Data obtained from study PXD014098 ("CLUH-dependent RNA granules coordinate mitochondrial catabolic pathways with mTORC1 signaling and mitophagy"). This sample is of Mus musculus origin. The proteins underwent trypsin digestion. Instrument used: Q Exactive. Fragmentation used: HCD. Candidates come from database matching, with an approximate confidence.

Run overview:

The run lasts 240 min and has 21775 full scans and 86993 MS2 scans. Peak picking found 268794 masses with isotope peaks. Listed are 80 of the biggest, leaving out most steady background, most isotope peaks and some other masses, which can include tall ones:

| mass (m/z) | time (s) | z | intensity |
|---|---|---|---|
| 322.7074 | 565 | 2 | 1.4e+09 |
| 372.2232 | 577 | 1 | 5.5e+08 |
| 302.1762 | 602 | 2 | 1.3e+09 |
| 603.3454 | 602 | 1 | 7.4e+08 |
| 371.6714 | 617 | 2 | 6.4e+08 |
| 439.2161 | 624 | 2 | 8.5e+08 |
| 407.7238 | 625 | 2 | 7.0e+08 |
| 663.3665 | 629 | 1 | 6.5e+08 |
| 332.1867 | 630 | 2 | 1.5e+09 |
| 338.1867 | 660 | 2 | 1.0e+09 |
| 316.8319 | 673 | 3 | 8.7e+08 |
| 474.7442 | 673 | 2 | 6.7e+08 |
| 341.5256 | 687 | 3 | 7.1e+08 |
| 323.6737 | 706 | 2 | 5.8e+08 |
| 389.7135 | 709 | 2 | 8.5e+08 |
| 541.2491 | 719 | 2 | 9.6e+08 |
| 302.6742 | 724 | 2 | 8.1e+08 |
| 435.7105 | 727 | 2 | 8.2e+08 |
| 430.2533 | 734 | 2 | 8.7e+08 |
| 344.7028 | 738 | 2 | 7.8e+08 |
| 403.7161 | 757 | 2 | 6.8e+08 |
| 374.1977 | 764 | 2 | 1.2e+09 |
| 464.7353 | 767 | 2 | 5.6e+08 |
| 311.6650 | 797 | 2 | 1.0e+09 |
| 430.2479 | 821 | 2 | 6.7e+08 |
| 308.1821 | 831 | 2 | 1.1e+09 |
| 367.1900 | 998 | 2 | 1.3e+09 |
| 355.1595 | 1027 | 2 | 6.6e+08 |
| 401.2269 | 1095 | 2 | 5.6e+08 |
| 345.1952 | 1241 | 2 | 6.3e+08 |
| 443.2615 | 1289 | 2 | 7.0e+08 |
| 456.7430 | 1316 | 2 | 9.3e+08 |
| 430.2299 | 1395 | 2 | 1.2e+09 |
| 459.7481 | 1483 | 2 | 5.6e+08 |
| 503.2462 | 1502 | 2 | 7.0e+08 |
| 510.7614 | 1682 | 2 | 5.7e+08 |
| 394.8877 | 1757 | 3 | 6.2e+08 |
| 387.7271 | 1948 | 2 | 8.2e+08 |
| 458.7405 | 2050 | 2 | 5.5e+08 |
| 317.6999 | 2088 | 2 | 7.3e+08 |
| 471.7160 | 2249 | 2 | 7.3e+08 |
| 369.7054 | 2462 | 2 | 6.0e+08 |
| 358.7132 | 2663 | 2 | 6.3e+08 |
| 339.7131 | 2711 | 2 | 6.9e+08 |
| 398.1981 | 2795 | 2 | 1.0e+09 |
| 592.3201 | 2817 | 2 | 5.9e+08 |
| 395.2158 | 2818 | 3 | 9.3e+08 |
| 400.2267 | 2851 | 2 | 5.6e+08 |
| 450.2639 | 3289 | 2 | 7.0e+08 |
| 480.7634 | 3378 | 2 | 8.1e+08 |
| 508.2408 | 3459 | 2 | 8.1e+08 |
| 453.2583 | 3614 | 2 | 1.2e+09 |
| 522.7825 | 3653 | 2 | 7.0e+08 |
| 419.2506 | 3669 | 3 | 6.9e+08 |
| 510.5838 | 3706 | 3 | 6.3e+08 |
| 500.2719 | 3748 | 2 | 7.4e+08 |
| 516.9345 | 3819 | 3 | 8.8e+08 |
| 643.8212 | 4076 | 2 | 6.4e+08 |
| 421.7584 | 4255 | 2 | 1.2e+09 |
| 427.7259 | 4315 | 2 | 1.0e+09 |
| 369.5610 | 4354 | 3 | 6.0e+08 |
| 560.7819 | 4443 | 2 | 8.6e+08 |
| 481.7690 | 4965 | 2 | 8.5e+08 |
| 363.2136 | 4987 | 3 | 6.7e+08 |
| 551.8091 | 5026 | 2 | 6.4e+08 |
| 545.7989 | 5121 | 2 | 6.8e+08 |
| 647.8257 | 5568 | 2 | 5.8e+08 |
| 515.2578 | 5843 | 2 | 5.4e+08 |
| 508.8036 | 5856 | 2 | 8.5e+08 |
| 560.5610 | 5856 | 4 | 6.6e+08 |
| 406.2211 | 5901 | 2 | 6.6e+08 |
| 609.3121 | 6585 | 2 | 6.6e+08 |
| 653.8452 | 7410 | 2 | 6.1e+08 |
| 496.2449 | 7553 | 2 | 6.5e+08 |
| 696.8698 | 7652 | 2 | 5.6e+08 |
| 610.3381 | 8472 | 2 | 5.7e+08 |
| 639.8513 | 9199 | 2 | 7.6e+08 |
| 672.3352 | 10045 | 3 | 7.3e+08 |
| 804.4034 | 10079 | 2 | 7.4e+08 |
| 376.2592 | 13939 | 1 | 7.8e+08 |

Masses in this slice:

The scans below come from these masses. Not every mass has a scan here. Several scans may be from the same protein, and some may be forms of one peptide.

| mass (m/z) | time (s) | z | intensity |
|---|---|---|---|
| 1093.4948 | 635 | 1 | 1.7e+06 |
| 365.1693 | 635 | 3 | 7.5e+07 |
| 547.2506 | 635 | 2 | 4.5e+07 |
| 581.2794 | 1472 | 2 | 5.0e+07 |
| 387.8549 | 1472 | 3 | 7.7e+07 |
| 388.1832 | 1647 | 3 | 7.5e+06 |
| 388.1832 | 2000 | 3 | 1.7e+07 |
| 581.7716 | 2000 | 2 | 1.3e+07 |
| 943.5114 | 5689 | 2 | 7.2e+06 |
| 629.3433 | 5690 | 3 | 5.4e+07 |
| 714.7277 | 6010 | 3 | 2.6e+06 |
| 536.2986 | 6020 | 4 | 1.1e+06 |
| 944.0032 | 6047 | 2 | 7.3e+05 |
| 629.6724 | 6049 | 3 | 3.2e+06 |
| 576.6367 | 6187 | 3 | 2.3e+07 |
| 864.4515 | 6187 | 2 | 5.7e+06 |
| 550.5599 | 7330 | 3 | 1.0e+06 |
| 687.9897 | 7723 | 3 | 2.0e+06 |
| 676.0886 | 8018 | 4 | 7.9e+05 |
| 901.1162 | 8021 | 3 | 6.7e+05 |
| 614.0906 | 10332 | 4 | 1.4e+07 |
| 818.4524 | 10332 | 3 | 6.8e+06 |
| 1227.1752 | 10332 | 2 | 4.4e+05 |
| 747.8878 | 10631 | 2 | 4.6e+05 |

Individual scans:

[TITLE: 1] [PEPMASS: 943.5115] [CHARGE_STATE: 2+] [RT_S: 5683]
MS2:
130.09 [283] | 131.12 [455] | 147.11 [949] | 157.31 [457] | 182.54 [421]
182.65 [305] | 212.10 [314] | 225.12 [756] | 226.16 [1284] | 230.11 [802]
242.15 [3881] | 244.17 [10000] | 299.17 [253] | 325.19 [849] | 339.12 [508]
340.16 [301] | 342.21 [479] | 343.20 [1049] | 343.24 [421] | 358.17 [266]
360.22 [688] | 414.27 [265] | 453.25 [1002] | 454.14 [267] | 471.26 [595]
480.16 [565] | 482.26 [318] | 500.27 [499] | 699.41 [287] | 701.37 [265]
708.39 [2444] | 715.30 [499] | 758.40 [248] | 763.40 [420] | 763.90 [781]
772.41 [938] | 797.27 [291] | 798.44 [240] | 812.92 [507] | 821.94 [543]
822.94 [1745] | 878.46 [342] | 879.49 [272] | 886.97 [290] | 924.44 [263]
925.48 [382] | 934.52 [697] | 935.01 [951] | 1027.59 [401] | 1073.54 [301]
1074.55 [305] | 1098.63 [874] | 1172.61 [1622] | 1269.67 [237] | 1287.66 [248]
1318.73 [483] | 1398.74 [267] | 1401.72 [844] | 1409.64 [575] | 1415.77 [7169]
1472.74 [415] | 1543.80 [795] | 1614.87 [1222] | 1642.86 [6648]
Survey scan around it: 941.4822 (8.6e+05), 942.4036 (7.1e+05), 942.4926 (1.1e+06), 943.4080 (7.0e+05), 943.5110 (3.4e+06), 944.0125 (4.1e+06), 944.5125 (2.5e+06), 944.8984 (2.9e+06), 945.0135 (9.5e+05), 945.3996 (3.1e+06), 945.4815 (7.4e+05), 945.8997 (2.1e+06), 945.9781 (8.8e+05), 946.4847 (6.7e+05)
Peptide: IQTQPGYANTLREAVPK
ID confidence: 99%
Protein: Solute carrier family 25 member 3 (Slc25a3, Q8VEM8)
Assignments: 244.17 (y2), 1415.77 (y13), 1642.86 (b15), 242.15 (b2), 708.39 (y13 2+), 822.94 (y15 2+), 226.16 (y2-H2O), 1614.87 (a15), 343.20 (b3), 453.25 (b4-H2O), 935.01 (precursor-NH3 2+), 147.11 (y1), 772.41 (b14 2+), 1098.63 (y10), 325.19 (b3-H2O), 230.11 (int QT), 1543.80 (b14), 763.90 (y14-NH3 2+), 225.12 (b2-NH3), 471.26 (b4), 821.94 (b15 2+), 812.92 (b15-H2O 2+), 343.24 (y3), 1472.74 (b13), 1027.59 (y9), 878.46 (y16-NH3 2+), 212.10 (int QT-H2O), 340.16 (int QTQ-H2O), 886.97 (y16 2+), 130.09 (y1-NH3), 1398.74 (y13-NH3), 358.17 (int QTQ), 414.27 (y4)

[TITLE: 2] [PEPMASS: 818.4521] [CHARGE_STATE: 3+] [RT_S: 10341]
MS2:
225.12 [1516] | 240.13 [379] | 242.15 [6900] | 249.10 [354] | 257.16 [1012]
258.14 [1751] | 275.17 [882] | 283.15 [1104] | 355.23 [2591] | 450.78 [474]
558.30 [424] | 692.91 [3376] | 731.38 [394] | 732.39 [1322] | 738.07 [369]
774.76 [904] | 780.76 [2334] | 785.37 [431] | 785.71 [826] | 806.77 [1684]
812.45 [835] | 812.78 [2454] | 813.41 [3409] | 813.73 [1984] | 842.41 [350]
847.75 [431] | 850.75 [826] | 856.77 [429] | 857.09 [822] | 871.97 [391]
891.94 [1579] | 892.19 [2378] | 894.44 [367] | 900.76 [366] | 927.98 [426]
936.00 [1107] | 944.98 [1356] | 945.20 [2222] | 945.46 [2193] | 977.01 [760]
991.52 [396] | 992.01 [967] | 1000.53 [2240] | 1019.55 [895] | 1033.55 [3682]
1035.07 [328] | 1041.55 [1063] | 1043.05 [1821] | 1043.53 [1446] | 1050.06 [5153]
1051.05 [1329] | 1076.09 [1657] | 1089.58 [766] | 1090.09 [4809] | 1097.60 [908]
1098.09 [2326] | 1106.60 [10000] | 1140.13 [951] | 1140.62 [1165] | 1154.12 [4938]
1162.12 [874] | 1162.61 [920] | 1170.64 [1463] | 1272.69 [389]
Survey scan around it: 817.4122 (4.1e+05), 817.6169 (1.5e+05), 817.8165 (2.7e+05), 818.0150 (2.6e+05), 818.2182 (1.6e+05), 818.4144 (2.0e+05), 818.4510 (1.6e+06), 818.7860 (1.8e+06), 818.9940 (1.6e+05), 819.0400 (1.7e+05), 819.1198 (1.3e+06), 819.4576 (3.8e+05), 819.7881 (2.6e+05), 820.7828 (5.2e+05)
Peptide: IQLVEEELDRAQERLATALQK
ID confidence: 99%
Protein: Isoform 2 of Tropomyosin alpha-3 chain (Tpm3, P21107-2) (or a close relative)
Assignments: 1106.60 (y19 2+), 242.15 (b2), 1050.06 (y18 2+), 1154.12 (b20 2+), 1090.09 (b19 2+), 1033.55 (b18 2+), 692.91 (y12 2+), 355.23 (b3), 812.78 (precursor-NH3 3+), 780.76 (y20 3+), 1098.09 (y19-NH3 2+), 1000.53 (y17 2+), 258.14 (y2-NH3), 225.12 (b2-NH3), 1170.64 (y20 2+), 936.00 (y16 2+), 1041.55 (y18-NH3 2+), 257.16 (y2-H2O), 992.01 (y17-NH3 2+), 1097.60 (y19-H2O 2+), 275.17 (y2), 1162.12 (y20-NH3 2+), 812.45 (precursor-H2O 3+), 450.78 (y8 2+), 991.52 (y17-H2O 2+), 738.07 (y19 3+)

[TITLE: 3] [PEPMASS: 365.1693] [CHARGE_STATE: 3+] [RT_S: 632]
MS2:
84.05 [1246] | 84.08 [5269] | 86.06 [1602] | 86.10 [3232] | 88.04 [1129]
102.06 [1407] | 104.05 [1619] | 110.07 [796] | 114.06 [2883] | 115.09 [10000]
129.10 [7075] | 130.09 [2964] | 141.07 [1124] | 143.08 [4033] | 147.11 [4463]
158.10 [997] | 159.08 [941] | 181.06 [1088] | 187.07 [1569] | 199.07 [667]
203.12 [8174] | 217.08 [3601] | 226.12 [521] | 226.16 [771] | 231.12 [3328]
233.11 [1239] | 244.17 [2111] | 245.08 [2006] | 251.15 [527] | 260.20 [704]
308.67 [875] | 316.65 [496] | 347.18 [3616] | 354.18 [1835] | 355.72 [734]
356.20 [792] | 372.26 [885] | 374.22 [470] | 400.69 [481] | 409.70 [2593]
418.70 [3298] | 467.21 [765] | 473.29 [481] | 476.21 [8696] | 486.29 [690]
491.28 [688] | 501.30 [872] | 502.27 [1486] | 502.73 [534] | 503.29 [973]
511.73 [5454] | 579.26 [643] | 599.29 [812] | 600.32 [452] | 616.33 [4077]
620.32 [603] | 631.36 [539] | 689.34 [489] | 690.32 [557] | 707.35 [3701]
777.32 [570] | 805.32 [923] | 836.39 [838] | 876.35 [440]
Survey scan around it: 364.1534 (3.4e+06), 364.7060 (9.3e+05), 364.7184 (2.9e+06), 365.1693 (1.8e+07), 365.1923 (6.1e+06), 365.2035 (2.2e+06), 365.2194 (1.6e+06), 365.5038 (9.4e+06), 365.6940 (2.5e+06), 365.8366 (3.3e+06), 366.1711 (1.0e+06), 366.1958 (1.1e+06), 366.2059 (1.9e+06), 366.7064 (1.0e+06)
Peptide: AADESERGMK
ID confidence: 99%
Protein: Isoform 2 of Tropomyosin alpha-3 chain (Tpm3, P21107-2) (or a close relative)
Assignments: 115.09 (a2), 476.21 (y8 2+), 129.10 (y1-H2O), 511.73 (y9 2+), 84.08 (Imm-K-NH3), 147.11 (y1), 143.08 (b2), 707.35 (y6), 217.08 (int ES), 418.70 (y7 2+), 130.09 (y1-NH3), 409.70 (y7-H2O 2+), 245.08 (int DE), 354.18 (y6 2+), 104.05 (Imm-M), 187.07 (int AD), 102.06 (Imm-E), 84.05 (Imm-E-H2O), 88.04 (Imm-D), 159.08 (int AD-CO), 836.39 (y7), 467.21 (y8-H2O 2+), 491.28 (y4), 199.07 (int ES-H2O), 620.32 (y5), 502.73 (y9-H2O 2+), 689.34 (y6-H2O)

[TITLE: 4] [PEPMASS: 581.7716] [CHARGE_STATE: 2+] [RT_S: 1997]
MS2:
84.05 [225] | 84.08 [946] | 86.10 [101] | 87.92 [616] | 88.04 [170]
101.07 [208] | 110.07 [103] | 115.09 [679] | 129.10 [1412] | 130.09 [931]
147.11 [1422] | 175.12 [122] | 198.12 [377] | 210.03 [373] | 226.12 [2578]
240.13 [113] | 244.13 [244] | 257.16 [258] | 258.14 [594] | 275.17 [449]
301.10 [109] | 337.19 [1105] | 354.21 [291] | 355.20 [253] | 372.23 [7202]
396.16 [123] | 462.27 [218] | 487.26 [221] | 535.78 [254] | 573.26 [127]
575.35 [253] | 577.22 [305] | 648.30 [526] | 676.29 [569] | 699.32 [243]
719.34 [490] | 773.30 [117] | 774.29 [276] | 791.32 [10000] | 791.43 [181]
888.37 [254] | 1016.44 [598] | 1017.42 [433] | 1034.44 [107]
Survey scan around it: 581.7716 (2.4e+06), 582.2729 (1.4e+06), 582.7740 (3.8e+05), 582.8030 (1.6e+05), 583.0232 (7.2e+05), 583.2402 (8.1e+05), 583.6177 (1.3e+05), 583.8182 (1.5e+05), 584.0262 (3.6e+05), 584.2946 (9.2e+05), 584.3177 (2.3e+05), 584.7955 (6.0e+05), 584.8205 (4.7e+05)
Peptide: C(+57.02)RMQ(+0.98)VDPQK
ID confidence: 90%
Protein: Solute carrier family 25 member 3 (Slc25a3, Q8VEM8)
Assignments: 791.32 (b6), 372.23 (y3), 226.12 (int PQ), 147.11 (y1), 129.10 (y1-H2O), 84.08 (Imm-K-NH3), 130.09 (y1-NH3), 1016.44 (b8), 258.14 (y2-NH3), 676.29 (b5), 648.30 (a5), 275.17 (y2), 198.12 (int PQ-CO), 577.22 (b4), 354.21 (y3-H2O), 774.29 (b6-NH3), 257.16 (y2-H2O), 888.37 (b7), 355.20 (y3-NH3), 244.13 (y4 2+), 84.05 (Imm-Q-NH3), 487.26 (y4), 101.07 (Imm-Q), 573.26 (precursor-NH3 2+), 396.16 (b6 2+), 773.30 (b6-H2O)

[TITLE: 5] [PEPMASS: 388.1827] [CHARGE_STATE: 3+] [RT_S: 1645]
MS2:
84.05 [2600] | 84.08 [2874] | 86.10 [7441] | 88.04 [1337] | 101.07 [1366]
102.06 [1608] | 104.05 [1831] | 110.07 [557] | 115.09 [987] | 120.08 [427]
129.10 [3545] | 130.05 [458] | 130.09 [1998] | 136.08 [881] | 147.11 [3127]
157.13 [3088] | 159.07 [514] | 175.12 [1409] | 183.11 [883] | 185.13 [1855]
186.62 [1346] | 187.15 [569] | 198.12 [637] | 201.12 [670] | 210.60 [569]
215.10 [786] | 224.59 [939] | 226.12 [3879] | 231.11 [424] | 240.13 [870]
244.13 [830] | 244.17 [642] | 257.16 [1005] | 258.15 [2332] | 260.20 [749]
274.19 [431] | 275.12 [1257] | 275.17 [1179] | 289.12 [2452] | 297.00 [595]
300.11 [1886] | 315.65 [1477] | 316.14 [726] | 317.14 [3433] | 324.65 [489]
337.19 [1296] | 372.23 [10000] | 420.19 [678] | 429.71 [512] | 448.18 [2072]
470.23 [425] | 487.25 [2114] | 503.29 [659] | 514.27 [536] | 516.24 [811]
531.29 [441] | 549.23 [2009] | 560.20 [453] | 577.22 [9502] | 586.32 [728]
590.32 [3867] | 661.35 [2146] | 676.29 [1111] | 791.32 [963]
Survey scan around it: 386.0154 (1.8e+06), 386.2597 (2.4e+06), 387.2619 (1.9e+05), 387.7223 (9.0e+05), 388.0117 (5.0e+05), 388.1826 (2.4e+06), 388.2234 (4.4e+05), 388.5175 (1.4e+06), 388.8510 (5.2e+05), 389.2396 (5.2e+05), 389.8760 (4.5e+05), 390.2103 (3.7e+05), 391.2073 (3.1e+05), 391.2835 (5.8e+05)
The same neutral mass as scan 4, at another charge, but 6 min earlier. Shared peaks include scan 4's b4, b5, b6, y1, y2, y3, y4 and y4 2+.
Peptide: C(+57.02)RMQ(+0.98)VDPQK
ID confidence: 99%
Protein: Solute carrier family 25 member 3 (Slc25a3, Q8VEM8)
Assignments: 372.23 (y3), 577.22 (b4), 226.12 (int PQ), 129.10 (y1-H2O), 317.14 (b2), 147.11 (y1), 84.08 (Imm-K-NH3), 84.05 (Imm-Q-NH3), 289.12 (b4 2+), 258.15 (y2-NH3), 487.25 (y4), 448.18 (b3), 549.23 (a4), 130.09 (y1-NH3), 300.11 (b2-NH3), 104.05 (Imm-M), 101.07 (Imm-Q), 186.62 (y3 2+), 88.04 (Imm-D), 275.17 (y2), 676.29 (b5), 257.16 (y2-H2O), 791.32 (b6), 224.59 (b3 2+), 244.13 (y4 2+), 215.10 (int VD), 586.32 (y5), 420.19 (a3), 198.12 (int PQ-CO), 159.07 (b2 2+), 560.20 (b4-NH3), 470.23 (y4-NH3)

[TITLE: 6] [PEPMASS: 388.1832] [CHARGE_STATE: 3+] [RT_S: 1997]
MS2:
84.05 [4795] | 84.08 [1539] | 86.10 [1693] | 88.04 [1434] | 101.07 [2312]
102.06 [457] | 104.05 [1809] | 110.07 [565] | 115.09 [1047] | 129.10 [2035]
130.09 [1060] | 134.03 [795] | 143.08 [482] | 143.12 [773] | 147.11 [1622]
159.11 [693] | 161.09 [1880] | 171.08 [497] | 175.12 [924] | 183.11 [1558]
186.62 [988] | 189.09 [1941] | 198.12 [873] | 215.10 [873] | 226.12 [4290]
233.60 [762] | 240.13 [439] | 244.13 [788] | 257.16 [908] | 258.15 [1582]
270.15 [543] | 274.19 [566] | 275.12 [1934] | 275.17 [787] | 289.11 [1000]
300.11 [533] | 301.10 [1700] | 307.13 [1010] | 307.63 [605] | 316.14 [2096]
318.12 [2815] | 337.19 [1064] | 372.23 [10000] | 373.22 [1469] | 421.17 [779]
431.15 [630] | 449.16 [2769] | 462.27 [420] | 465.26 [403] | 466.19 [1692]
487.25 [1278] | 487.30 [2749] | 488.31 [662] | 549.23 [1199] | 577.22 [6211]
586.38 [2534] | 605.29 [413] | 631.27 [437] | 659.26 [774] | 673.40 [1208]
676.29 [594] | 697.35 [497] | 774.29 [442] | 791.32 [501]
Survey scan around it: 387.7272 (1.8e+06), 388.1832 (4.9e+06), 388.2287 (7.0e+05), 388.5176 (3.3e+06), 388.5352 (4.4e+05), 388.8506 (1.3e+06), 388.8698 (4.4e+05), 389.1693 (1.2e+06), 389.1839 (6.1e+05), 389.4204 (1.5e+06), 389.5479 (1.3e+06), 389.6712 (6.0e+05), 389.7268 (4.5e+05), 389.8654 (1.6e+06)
The same neutral mass as scan 4, at another charge and at about the same time. Recurring here: scan 4's b4, b5, b6, y1, y2, y3, y4 and y4 2+.
Peptide: C(+57.02)RMQ(+0.98)VDPQK
ID confidence: 55%
Alternative assignments: C(+57.02)R(+0.98)MQVDPQK, 35%
Protein: Solute carrier family 25 member 3 (Slc25a3, Q8VEM8)
Assignments (first sequence): 372.23 (y3), 577.22 (b4), 84.05 (Imm-Q-NH3), 101.07 (Imm-Q), 129.10 (y1-H2O), 104.05 (Imm-M), 147.11 (y1), 258.15 (y2-NH3), 84.08 (Imm-K-NH3), 88.04 (Imm-D), 487.25 (y4), 549.23 (a4), 130.09 (y1-NH3), 289.11 (b4 2+), 186.62 (y3 2+), 257.16 (y2-H2O), 244.13 (y4 2+), 275.17 (y2), 659.26 (b5-NH3), 431.15 (b3-NH3), 676.29 (b5), 300.11 (b2-NH3), 791.32 (b6), 697.35 (y6-H2O), 774.29 (b6-NH3)

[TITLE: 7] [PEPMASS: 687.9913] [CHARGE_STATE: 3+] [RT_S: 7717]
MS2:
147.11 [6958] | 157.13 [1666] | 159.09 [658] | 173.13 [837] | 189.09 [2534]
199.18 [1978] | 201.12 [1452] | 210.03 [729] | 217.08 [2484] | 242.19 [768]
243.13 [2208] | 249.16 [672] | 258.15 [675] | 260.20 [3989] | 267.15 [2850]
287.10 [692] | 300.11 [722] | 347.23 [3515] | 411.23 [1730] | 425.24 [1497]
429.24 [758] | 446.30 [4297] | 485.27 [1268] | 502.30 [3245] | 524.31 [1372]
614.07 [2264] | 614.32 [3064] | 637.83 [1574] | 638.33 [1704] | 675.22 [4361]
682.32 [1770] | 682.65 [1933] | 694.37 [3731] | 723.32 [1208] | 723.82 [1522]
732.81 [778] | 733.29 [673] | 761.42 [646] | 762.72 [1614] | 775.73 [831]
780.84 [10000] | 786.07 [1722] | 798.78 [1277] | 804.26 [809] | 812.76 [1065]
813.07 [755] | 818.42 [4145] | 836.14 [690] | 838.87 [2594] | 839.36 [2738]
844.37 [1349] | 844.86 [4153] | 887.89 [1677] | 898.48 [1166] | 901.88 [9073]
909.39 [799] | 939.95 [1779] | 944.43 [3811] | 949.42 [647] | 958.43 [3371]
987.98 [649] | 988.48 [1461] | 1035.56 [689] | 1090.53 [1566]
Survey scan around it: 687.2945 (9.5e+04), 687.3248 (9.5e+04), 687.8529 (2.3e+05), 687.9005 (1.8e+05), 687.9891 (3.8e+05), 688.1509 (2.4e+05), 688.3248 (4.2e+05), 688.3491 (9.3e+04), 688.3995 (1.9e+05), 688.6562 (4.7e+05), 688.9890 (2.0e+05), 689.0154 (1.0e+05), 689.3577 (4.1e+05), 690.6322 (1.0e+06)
Peptide: C(+39.99)REMDEQIRLMDQNLK
ID confidence: 75%
Protein: Isoform 2 of Tropomyosin alpha-3 chain (Tpm3, P21107-2) (or a close relative), if the peptide is right
Assignments: 780.84 (b12 2+), 901.88 (b14 2+), 147.11 (y1), 675.22 (b5), 844.86 (b13 2+), 260.20 (y2), 694.37 (y11 2+), 958.43 (b15 2+), 502.30 (y4), 723.82 (b11 2+ M+1), 485.27 (y4-NH3), 723.32 (b11 2+), 804.26 (b6), 242.19 (y2-H2O), 300.11 (b2), 949.42 (b15-H2O 2+)

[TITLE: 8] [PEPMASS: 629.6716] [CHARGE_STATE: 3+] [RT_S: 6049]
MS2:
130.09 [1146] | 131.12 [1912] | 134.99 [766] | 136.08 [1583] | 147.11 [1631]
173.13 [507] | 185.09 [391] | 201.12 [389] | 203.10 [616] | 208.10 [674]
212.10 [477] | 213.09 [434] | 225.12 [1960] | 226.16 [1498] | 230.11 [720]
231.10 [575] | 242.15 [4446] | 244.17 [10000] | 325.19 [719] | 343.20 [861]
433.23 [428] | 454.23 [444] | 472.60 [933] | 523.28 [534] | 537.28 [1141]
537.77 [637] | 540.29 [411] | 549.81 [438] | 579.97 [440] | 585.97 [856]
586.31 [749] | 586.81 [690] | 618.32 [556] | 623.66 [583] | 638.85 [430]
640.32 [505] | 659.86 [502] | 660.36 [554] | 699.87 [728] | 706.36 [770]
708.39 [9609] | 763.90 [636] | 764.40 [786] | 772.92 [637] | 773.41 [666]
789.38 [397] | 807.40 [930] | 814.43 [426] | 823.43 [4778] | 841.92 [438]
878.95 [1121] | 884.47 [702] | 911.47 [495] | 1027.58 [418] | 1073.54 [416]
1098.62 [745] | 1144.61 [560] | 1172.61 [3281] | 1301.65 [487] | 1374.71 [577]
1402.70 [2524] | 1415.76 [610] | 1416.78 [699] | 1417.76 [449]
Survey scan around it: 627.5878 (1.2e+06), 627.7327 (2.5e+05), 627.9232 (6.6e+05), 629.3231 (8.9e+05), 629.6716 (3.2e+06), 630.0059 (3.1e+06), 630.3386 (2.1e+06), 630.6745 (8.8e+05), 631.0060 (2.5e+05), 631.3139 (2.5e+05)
Compared with scan 1, this peptide measures about 0.98 Da heavier. Shared peaks include scan 1's b2, b3, y1, y2, y9, y10, y13 and y13 2+. Moved by the same mass, divided by the ion's charge: scan 1's y15 2+ to 823.43.
Peptide: IQTQ(+0.98)PGYANTLREAVPK
ID confidence: 99%
Protein: Solute carrier family 25 member 3 (Slc25a3, Q8VEM8)
Assignments: 244.17 (y2), 708.39 (y13 2+), 823.43 (y15 2+), 242.15 (b2), 225.12 (b2-NH3), 147.11 (y1), 136.08 (Imm-Y), 226.16 (y2-H2O), 130.09 (y1-NH3), 878.95 (y16-NH3 2+), 343.20 (b3), 764.40 (y14-NH3 2+), 1098.62 (y10), 699.87 (y13-NH3 2+), 230.11 (int QT), 325.19 (b3-H2O), 763.90 (y14-H2O 2+), 203.10 (int TQ(+0.98)-CO), 1415.76 (y13), 623.66 (precursor-H2O 3+), 231.10 (int TQ(+0.98)), 660.36 (y12 2+ M+1), 659.86 (y12 2+), 212.10 (int QT-H2O), 454.23 (b4-H2O), 549.81 (y10 2+), 213.09 (int TQ(+0.98)-H2O), 814.43 (y15-H2O 2+), 1027.58 (y9), 789.38 (b7)

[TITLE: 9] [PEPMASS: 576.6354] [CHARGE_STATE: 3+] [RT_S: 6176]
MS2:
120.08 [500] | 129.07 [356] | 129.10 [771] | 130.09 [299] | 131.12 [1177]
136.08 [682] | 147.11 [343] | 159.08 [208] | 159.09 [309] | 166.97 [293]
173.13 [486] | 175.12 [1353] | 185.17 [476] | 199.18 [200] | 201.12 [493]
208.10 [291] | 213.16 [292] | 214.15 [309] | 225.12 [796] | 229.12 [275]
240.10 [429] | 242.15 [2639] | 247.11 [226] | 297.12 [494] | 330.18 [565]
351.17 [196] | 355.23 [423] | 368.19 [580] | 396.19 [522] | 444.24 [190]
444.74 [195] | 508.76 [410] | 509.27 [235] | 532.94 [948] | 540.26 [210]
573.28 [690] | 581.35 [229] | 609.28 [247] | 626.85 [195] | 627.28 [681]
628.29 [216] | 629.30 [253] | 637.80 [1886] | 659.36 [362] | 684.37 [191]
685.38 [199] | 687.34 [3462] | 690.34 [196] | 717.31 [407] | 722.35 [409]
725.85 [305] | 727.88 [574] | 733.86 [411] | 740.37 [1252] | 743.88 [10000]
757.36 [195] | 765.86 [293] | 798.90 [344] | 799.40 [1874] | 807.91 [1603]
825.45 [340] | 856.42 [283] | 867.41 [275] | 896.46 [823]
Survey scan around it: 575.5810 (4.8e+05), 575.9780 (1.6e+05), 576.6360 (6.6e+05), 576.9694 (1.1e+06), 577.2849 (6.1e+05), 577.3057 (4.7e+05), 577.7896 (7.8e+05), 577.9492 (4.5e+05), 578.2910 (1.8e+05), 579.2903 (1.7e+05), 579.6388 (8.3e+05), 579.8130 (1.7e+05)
Relative to scan 2, the neutral mass is about 725.45 Da lighter. Recurring here: that scan's b2 and b3. Moved by the same mass, divided by the ion's charge: scan 2's y12 2+ to 330.18 (y5 2+ here), y16 2+ to 573.28 (y9 2+ here), y17 2+ to 637.80 (y10 2+ here), y18 2+ to 687.34 (y11 2+ here), y19 2+ to 743.88 (y12 2+ here).
Peptide: IQLVEEELDRAQER
ID confidence: 99%
Protein: Isoform 2 of Tropomyosin alpha-3 chain (Tpm3, P21107-2) (or a close relative)
Assignments: 743.88 (y12 2+), 687.34 (y11 2+), 242.15 (b2), 637.80 (y10 2+), 799.40 (y13-NH3 2+), 807.91 (y13 2+), 175.12 (y1), 225.12 (b2-NH3), 573.28 (y9 2+), 330.18 (y5 2+), 201.12 (int VE-CO), 185.17 (int LV-CO), 355.23 (b3), 508.76 (y8 2+), 659.36 (y5), 798.90 (y13-H2O 2+), 214.15 (a2), 213.16 (int LV), 208.10 (y3-NH3 2+), 229.12 (int VE), 757.36 (y6-NH3), 444.74 (y7 2+ M+1), 444.24 (y7 2+)

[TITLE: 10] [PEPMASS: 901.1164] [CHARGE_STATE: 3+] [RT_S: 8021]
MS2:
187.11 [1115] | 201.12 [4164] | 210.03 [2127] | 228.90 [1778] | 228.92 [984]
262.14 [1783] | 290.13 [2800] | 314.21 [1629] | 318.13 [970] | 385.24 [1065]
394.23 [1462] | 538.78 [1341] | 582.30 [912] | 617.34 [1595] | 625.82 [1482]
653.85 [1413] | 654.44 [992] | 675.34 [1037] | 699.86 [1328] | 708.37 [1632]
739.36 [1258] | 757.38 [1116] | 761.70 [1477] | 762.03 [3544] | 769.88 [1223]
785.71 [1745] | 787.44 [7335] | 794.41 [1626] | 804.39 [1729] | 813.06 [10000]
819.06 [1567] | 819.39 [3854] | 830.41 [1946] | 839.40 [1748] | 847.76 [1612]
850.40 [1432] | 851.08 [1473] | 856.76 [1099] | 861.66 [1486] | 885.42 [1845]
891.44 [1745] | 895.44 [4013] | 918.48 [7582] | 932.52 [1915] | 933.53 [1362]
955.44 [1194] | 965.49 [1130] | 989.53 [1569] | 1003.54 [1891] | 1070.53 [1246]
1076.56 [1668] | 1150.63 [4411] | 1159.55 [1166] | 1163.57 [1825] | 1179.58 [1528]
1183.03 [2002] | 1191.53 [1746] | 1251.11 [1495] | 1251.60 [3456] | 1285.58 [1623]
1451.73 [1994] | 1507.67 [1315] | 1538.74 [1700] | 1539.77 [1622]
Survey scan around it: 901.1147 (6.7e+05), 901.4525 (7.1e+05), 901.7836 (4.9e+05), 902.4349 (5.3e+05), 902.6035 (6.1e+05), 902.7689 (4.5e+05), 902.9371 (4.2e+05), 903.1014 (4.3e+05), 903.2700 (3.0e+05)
Peptide: TVLAIRYDAFGEDSSSAMGIENRAK
ID confidence: 99%
Protein: Nucleolar protein 58 (Nop58, Q6DFW4)
Assignments: 918.48 (y8), 787.44 (y7), 1150.63 (b10), 201.12 (b2), 895.44 (precursor-NH3 3+), 1251.60 (y23 2+ M+1), 1451.73 (b13), 932.52 (b8), 1003.54 (b9), 885.42 (y17 2+), 1163.57 (y11), 804.39 (b15-H2O 2+), 1538.74 (b14), 1076.56 (y10), 314.21 (b3), 617.34 (y5), 989.53 (y9), 1251.11 (y23 2+), 625.82 (y12 2+), 394.23 (y7 2+), 538.78 (y10 2+), 769.88 (b14 2+), 385.24 (b4), 654.44 (b6), 582.30 (y11 2+)

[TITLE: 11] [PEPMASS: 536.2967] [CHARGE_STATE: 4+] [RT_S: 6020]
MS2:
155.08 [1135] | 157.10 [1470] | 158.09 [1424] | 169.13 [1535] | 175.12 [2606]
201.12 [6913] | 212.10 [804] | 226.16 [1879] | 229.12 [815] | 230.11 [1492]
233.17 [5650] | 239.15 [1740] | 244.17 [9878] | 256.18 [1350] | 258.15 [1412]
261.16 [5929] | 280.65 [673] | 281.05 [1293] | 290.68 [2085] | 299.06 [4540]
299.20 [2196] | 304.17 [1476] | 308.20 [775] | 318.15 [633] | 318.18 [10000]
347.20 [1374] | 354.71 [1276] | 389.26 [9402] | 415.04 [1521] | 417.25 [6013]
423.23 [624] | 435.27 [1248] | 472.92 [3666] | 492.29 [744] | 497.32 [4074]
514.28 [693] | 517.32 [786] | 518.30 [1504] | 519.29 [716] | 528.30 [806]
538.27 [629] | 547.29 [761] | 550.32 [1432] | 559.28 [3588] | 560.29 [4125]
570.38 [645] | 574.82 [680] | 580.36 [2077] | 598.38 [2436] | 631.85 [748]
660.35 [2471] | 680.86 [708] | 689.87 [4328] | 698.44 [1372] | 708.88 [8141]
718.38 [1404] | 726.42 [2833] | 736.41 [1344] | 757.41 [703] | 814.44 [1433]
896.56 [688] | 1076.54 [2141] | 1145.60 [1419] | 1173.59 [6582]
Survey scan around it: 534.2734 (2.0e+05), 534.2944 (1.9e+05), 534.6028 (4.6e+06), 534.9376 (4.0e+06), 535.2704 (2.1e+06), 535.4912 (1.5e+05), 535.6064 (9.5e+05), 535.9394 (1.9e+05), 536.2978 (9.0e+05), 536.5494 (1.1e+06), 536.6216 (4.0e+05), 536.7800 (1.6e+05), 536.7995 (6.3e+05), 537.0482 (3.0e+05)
Peptide: VRIQTQPGYAN(+0.98)TLREAVPK
ID confidence: 70%
Protein: Solute carrier family 25 member 3 (Slc25a3, Q8VEM8), if the peptide is right
Assignments: 244.17 (y2), 708.88 (y13 2+), 497.32 (b4), 472.92 (y13 3+), 726.42 (b6), 660.35 (y12 2+), 290.68 (b5-H2O 2+), 580.36 (b5-H2O), 226.16 (y2-H2O), 239.15 (b2-NH3), 698.44 (a6), 256.18 (b2), 354.71 (b6-H2O 2+), 631.85 (y11 2+), 318.15 (int PGY)

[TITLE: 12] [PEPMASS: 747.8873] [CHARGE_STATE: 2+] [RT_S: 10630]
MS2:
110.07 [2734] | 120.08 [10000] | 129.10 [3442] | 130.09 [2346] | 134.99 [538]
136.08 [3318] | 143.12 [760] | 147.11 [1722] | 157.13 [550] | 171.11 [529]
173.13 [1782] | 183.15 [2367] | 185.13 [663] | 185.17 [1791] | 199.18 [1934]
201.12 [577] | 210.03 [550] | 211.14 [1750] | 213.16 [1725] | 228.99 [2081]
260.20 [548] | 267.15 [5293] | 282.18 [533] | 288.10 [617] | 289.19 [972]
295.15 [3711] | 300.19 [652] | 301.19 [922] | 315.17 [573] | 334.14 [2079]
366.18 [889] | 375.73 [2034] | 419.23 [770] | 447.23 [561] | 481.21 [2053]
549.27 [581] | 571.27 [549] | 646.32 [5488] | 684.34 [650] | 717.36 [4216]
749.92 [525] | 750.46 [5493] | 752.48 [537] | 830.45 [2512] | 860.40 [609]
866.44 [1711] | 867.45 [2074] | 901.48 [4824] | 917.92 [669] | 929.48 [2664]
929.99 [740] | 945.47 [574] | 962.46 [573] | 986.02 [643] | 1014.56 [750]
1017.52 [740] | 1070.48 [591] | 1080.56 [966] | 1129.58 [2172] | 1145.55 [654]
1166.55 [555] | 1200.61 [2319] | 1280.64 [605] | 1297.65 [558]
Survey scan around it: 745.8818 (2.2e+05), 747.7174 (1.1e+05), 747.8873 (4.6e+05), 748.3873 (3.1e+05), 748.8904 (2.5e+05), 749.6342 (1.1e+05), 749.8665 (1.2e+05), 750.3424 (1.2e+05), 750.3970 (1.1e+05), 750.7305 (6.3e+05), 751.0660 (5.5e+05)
Peptide: FFADIALAPMEAAK
ID confidence: 99%
Protein: Solute carrier family 25 member 3 (Slc25a3, Q8VEM8)
Assignments: 120.08 (Imm-F), 646.32 (y6), 267.15 (a2), 901.48 (y9), 717.36 (y7), 295.15 (b2), 129.10 (y1-H2O), 830.45 (y8), 130.09 (y1-NH3), 1200.61 (y12), 1129.58 (y11), 334.14 (int FAD), 481.21 (b4), 147.11 (y1), 289.19 (y3), 366.18 (b3), 1014.56 (y10), 185.13 (int IA), 549.27 (y5), 201.12 (y2-NH3), 447.23 (int FADI), 157.13 (int IA-CO), 282.18 (int LAP)

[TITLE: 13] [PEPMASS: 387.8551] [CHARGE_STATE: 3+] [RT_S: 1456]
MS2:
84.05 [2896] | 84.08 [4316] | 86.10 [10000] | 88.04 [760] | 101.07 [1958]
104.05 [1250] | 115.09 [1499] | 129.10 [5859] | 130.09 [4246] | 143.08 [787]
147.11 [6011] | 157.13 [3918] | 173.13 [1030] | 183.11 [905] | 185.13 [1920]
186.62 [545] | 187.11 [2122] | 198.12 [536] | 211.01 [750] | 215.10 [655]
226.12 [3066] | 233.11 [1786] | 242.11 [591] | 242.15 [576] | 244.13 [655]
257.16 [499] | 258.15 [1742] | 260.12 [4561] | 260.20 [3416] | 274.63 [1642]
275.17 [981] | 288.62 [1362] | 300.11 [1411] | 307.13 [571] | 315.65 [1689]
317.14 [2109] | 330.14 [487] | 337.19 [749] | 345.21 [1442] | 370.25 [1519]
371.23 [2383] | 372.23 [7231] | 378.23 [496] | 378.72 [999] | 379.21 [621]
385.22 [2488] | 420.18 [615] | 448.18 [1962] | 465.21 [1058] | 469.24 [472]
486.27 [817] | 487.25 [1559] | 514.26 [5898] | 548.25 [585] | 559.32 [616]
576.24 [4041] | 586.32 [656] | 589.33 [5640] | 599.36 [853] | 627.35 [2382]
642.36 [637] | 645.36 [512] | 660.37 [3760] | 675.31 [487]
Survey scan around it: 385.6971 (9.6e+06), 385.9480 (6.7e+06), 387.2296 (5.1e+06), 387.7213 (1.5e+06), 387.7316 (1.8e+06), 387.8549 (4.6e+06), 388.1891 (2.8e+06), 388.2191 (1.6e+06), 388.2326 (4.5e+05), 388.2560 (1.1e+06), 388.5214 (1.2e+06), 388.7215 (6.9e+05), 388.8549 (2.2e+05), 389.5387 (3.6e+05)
Relative to scan 5, this peptide measures about 0.98 Da lighter. Shared peaks include scan 5's b3, y1, y2, y3, y3 2+, y4, y4 2+ and y5. Shifted by that mass, divided by the ion's charge: that scan's b4 to 576.24, b4 2+ to 288.62, b5 to 675.31.
Peptide: C(+57.02)RMQVDPQK
ID confidence: 99%
Protein: Solute carrier family 25 member 3 (Slc25a3, Q8VEM8)
Assignments: 372.23 (y3), 147.11 (y1), 129.10 (y1-H2O), 84.08 (Imm-K-NH3), 130.09 (y1-NH3), 576.24 (b4), 84.05 (Imm-Q-NH3), 317.14 (b2), 448.18 (b3), 101.07 (Imm-Q), 258.15 (y2-NH3), 487.25 (y4), 300.11 (b2-NH3), 288.62 (b4 2+), 104.05 (Imm-M), 275.17 (y2), 88.04 (Imm-D), 586.32 (y5), 244.13 (y4 2+), 420.18 (a3), 548.25 (a4), 186.62 (y3 2+), 257.16 (y2-H2O), 675.31 (b5), 469.24 (y4-H2O)

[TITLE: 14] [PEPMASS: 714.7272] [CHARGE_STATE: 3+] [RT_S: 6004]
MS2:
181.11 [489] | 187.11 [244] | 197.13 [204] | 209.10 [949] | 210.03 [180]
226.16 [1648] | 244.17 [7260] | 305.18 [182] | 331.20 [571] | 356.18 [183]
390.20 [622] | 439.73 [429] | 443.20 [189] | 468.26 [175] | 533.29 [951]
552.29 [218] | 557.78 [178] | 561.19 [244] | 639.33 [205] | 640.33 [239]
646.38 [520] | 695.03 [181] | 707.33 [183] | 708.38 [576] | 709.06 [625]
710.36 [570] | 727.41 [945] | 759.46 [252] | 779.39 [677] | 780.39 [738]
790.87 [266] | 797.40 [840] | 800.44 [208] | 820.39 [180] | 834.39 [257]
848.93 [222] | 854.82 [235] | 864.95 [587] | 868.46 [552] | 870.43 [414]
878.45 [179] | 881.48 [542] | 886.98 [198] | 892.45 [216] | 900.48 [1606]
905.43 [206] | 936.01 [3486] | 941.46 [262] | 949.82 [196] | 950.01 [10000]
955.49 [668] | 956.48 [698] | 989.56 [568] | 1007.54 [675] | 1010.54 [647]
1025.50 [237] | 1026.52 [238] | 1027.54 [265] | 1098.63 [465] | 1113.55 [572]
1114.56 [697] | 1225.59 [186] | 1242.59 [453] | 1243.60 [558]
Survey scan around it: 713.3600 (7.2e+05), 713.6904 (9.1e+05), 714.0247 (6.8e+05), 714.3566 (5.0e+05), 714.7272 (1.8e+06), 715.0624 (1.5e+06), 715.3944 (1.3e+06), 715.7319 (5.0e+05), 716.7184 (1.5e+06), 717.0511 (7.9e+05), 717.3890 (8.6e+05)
Peptide: no reliable match

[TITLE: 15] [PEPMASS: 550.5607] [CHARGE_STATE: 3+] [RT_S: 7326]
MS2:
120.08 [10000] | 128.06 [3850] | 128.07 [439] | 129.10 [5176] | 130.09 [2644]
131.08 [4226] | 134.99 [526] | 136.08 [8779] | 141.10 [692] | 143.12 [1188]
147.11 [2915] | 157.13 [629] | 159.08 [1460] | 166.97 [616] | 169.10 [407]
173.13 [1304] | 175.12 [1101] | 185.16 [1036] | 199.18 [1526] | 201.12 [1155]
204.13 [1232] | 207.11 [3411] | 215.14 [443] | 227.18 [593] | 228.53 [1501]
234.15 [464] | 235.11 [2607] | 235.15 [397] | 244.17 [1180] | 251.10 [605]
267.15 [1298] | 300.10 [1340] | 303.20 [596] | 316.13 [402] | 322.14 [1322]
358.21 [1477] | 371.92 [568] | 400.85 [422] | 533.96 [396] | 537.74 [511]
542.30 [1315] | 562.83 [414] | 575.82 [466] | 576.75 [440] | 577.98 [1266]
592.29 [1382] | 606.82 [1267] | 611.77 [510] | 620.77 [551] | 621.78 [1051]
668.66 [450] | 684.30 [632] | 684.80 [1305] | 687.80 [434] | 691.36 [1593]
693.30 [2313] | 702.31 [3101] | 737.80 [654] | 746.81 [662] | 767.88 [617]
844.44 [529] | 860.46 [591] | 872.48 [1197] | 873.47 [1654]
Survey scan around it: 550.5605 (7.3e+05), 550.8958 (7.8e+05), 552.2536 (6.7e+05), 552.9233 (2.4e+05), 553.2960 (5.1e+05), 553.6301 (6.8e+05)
Peptide: no reliable match

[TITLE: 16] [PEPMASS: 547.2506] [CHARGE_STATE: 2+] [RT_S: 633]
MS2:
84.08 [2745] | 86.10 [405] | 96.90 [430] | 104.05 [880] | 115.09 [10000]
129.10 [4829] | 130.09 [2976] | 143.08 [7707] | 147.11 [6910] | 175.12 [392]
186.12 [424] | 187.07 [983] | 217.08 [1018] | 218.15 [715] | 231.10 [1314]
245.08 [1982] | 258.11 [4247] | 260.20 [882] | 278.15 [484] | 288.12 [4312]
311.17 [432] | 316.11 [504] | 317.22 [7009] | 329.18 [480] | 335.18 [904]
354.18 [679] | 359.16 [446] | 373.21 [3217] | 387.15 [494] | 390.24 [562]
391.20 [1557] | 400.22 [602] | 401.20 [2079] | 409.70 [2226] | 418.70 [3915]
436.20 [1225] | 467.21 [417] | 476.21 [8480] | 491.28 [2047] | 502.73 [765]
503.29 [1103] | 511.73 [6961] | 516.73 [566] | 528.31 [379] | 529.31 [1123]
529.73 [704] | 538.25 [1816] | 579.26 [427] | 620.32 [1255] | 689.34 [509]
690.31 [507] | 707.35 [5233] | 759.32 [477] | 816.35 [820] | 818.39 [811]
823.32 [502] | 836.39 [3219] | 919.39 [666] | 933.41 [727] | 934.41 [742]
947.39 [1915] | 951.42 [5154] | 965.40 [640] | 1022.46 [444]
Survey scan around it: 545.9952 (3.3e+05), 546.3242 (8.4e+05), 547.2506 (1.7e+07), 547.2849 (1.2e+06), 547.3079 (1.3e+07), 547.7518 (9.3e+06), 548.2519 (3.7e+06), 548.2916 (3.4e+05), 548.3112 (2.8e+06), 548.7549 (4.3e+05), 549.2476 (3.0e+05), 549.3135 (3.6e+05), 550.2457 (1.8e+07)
Same neutral mass as scan 3, in a different charge state and at about the same time. Recurring here: that scan's y4, y5, y6, y6 2+, y7, y7 2+, y8 2+ and y9 2+.
Peptide: AADESERGMK
ID confidence: 99%
Protein: Isoform 2 of Tropomyosin alpha-3 chain (Tpm3, P21107-2) (or a close relative)
Assignments: 115.09 (a2), 476.21 (y8 2+), 143.08 (b2), 511.73 (y9 2+), 147.11 (y1), 707.35 (y6), 951.42 (y8), 129.10 (y1-H2O), 258.11 (b3), 418.70 (y7 2+), 836.39 (y7), 130.09 (y1-NH3), 84.08 (Imm-K-NH3), 409.70 (y7-H2O 2+), 491.28 (y4), 245.08 (int DE), 947.39 (b9), 538.25 (precursor-H2O 2+), 620.32 (y5), 217.08 (int ES), 187.07 (int AD), 335.18 (y3), 104.05 (Imm-M), 816.35 (b8), 818.39 (y7-H2O), 502.73 (y9-H2O 2+), 934.41 (y8-H2O M+1), 933.41 (y8-H2O), 354.18 (y6 2+), 689.34 (y6-H2O), 316.11 (int ADE), 387.15 (b4), 278.15 (y2), 759.32 (b7), 359.16 (a4), 1022.46 (y9), 467.21 (y8-H2O 2+)

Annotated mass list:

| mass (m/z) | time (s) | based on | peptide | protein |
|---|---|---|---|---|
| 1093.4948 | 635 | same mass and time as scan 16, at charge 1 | AADESERGMK | Tpm3 (or a close relative) |
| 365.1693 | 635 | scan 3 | AADESERGMK | Tpm3 (or a close relative) |
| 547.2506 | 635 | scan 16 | AADESERGMK | Tpm3 (or a close relative) |
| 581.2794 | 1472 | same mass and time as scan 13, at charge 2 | C(+57.02)RMQVDPQK | Slc25a3 |
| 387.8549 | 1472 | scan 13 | C(+57.02)RMQVDPQK | Slc25a3 |
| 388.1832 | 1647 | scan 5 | C(+57.02)RMQ(+0.98)VDPQK | Slc25a3 |
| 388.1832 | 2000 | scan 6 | C(+57.02)RMQ(+0.98)VDPQK (site uncertain) | Slc25a3 |
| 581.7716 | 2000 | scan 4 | C(+57.02)RMQ(+0.98)VDPQK | Slc25a3 |
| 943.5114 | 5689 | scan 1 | IQTQPGYANTLREAVPK | Slc25a3 |
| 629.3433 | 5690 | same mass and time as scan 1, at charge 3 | IQTQPGYANTLREAVPK | Slc25a3 |
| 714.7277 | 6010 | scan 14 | unknown | - |
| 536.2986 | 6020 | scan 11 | VRIQTQPGYAN(+0.98)TLREAVPK (uncertain) | Slc25a3, if the peptide is right |
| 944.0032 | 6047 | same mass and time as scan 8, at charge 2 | IQTQ(+0.98)PGYANTLREAVPK | Slc25a3 |
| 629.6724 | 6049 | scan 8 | IQTQ(+0.98)PGYANTLREAVPK | Slc25a3 |
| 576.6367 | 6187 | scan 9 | IQLVEEELDRAQER | Tpm3 (or a close relative) |
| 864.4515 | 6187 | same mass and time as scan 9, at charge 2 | IQLVEEELDRAQER | Tpm3 (or a close relative) |
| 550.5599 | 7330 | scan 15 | unknown | - |
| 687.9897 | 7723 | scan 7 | C(+39.99)REMDEQIRLMDQNLK (uncertain) | Tpm3 (or a close relative), if the peptide is right |
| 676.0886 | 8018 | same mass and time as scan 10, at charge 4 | TVLAIRYDAFGEDSSSAMGIENRAK | Nop58 |
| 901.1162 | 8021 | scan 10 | TVLAIRYDAFGEDSSSAMGIENRAK | Nop58 |
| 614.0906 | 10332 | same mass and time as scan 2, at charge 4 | IQLVEEELDRAQERLATALQK | Tpm3 (or a close relative) |
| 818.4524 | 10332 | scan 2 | IQLVEEELDRAQERLATALQK | Tpm3 (or a close relative) |
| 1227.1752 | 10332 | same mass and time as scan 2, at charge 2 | IQLVEEELDRAQERLATALQK | Tpm3 (or a close relative) |
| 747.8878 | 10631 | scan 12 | FFADIALAPMEAAK | Slc25a3 |

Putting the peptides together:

- Scans 1, 4, 5, 6, 8, 12 and 13: 3 peptides of Solute carrier family 25 member 3 (Slc25a3, Q8VEM8). These scans cover residues 86-94, 169-182 and 185-201 of its 357 residues. Scan 11 may belong here too.
- Scans 2, 3, 9 and 16: 3 peptides of Isoform 2 of Tropomyosin alpha-3 chain (Tpm3, P21107-2). These scans cover residues 56-76 and 83-92 of its 248 residues. Each could also come from a close relative. Scan 7 may belong here too.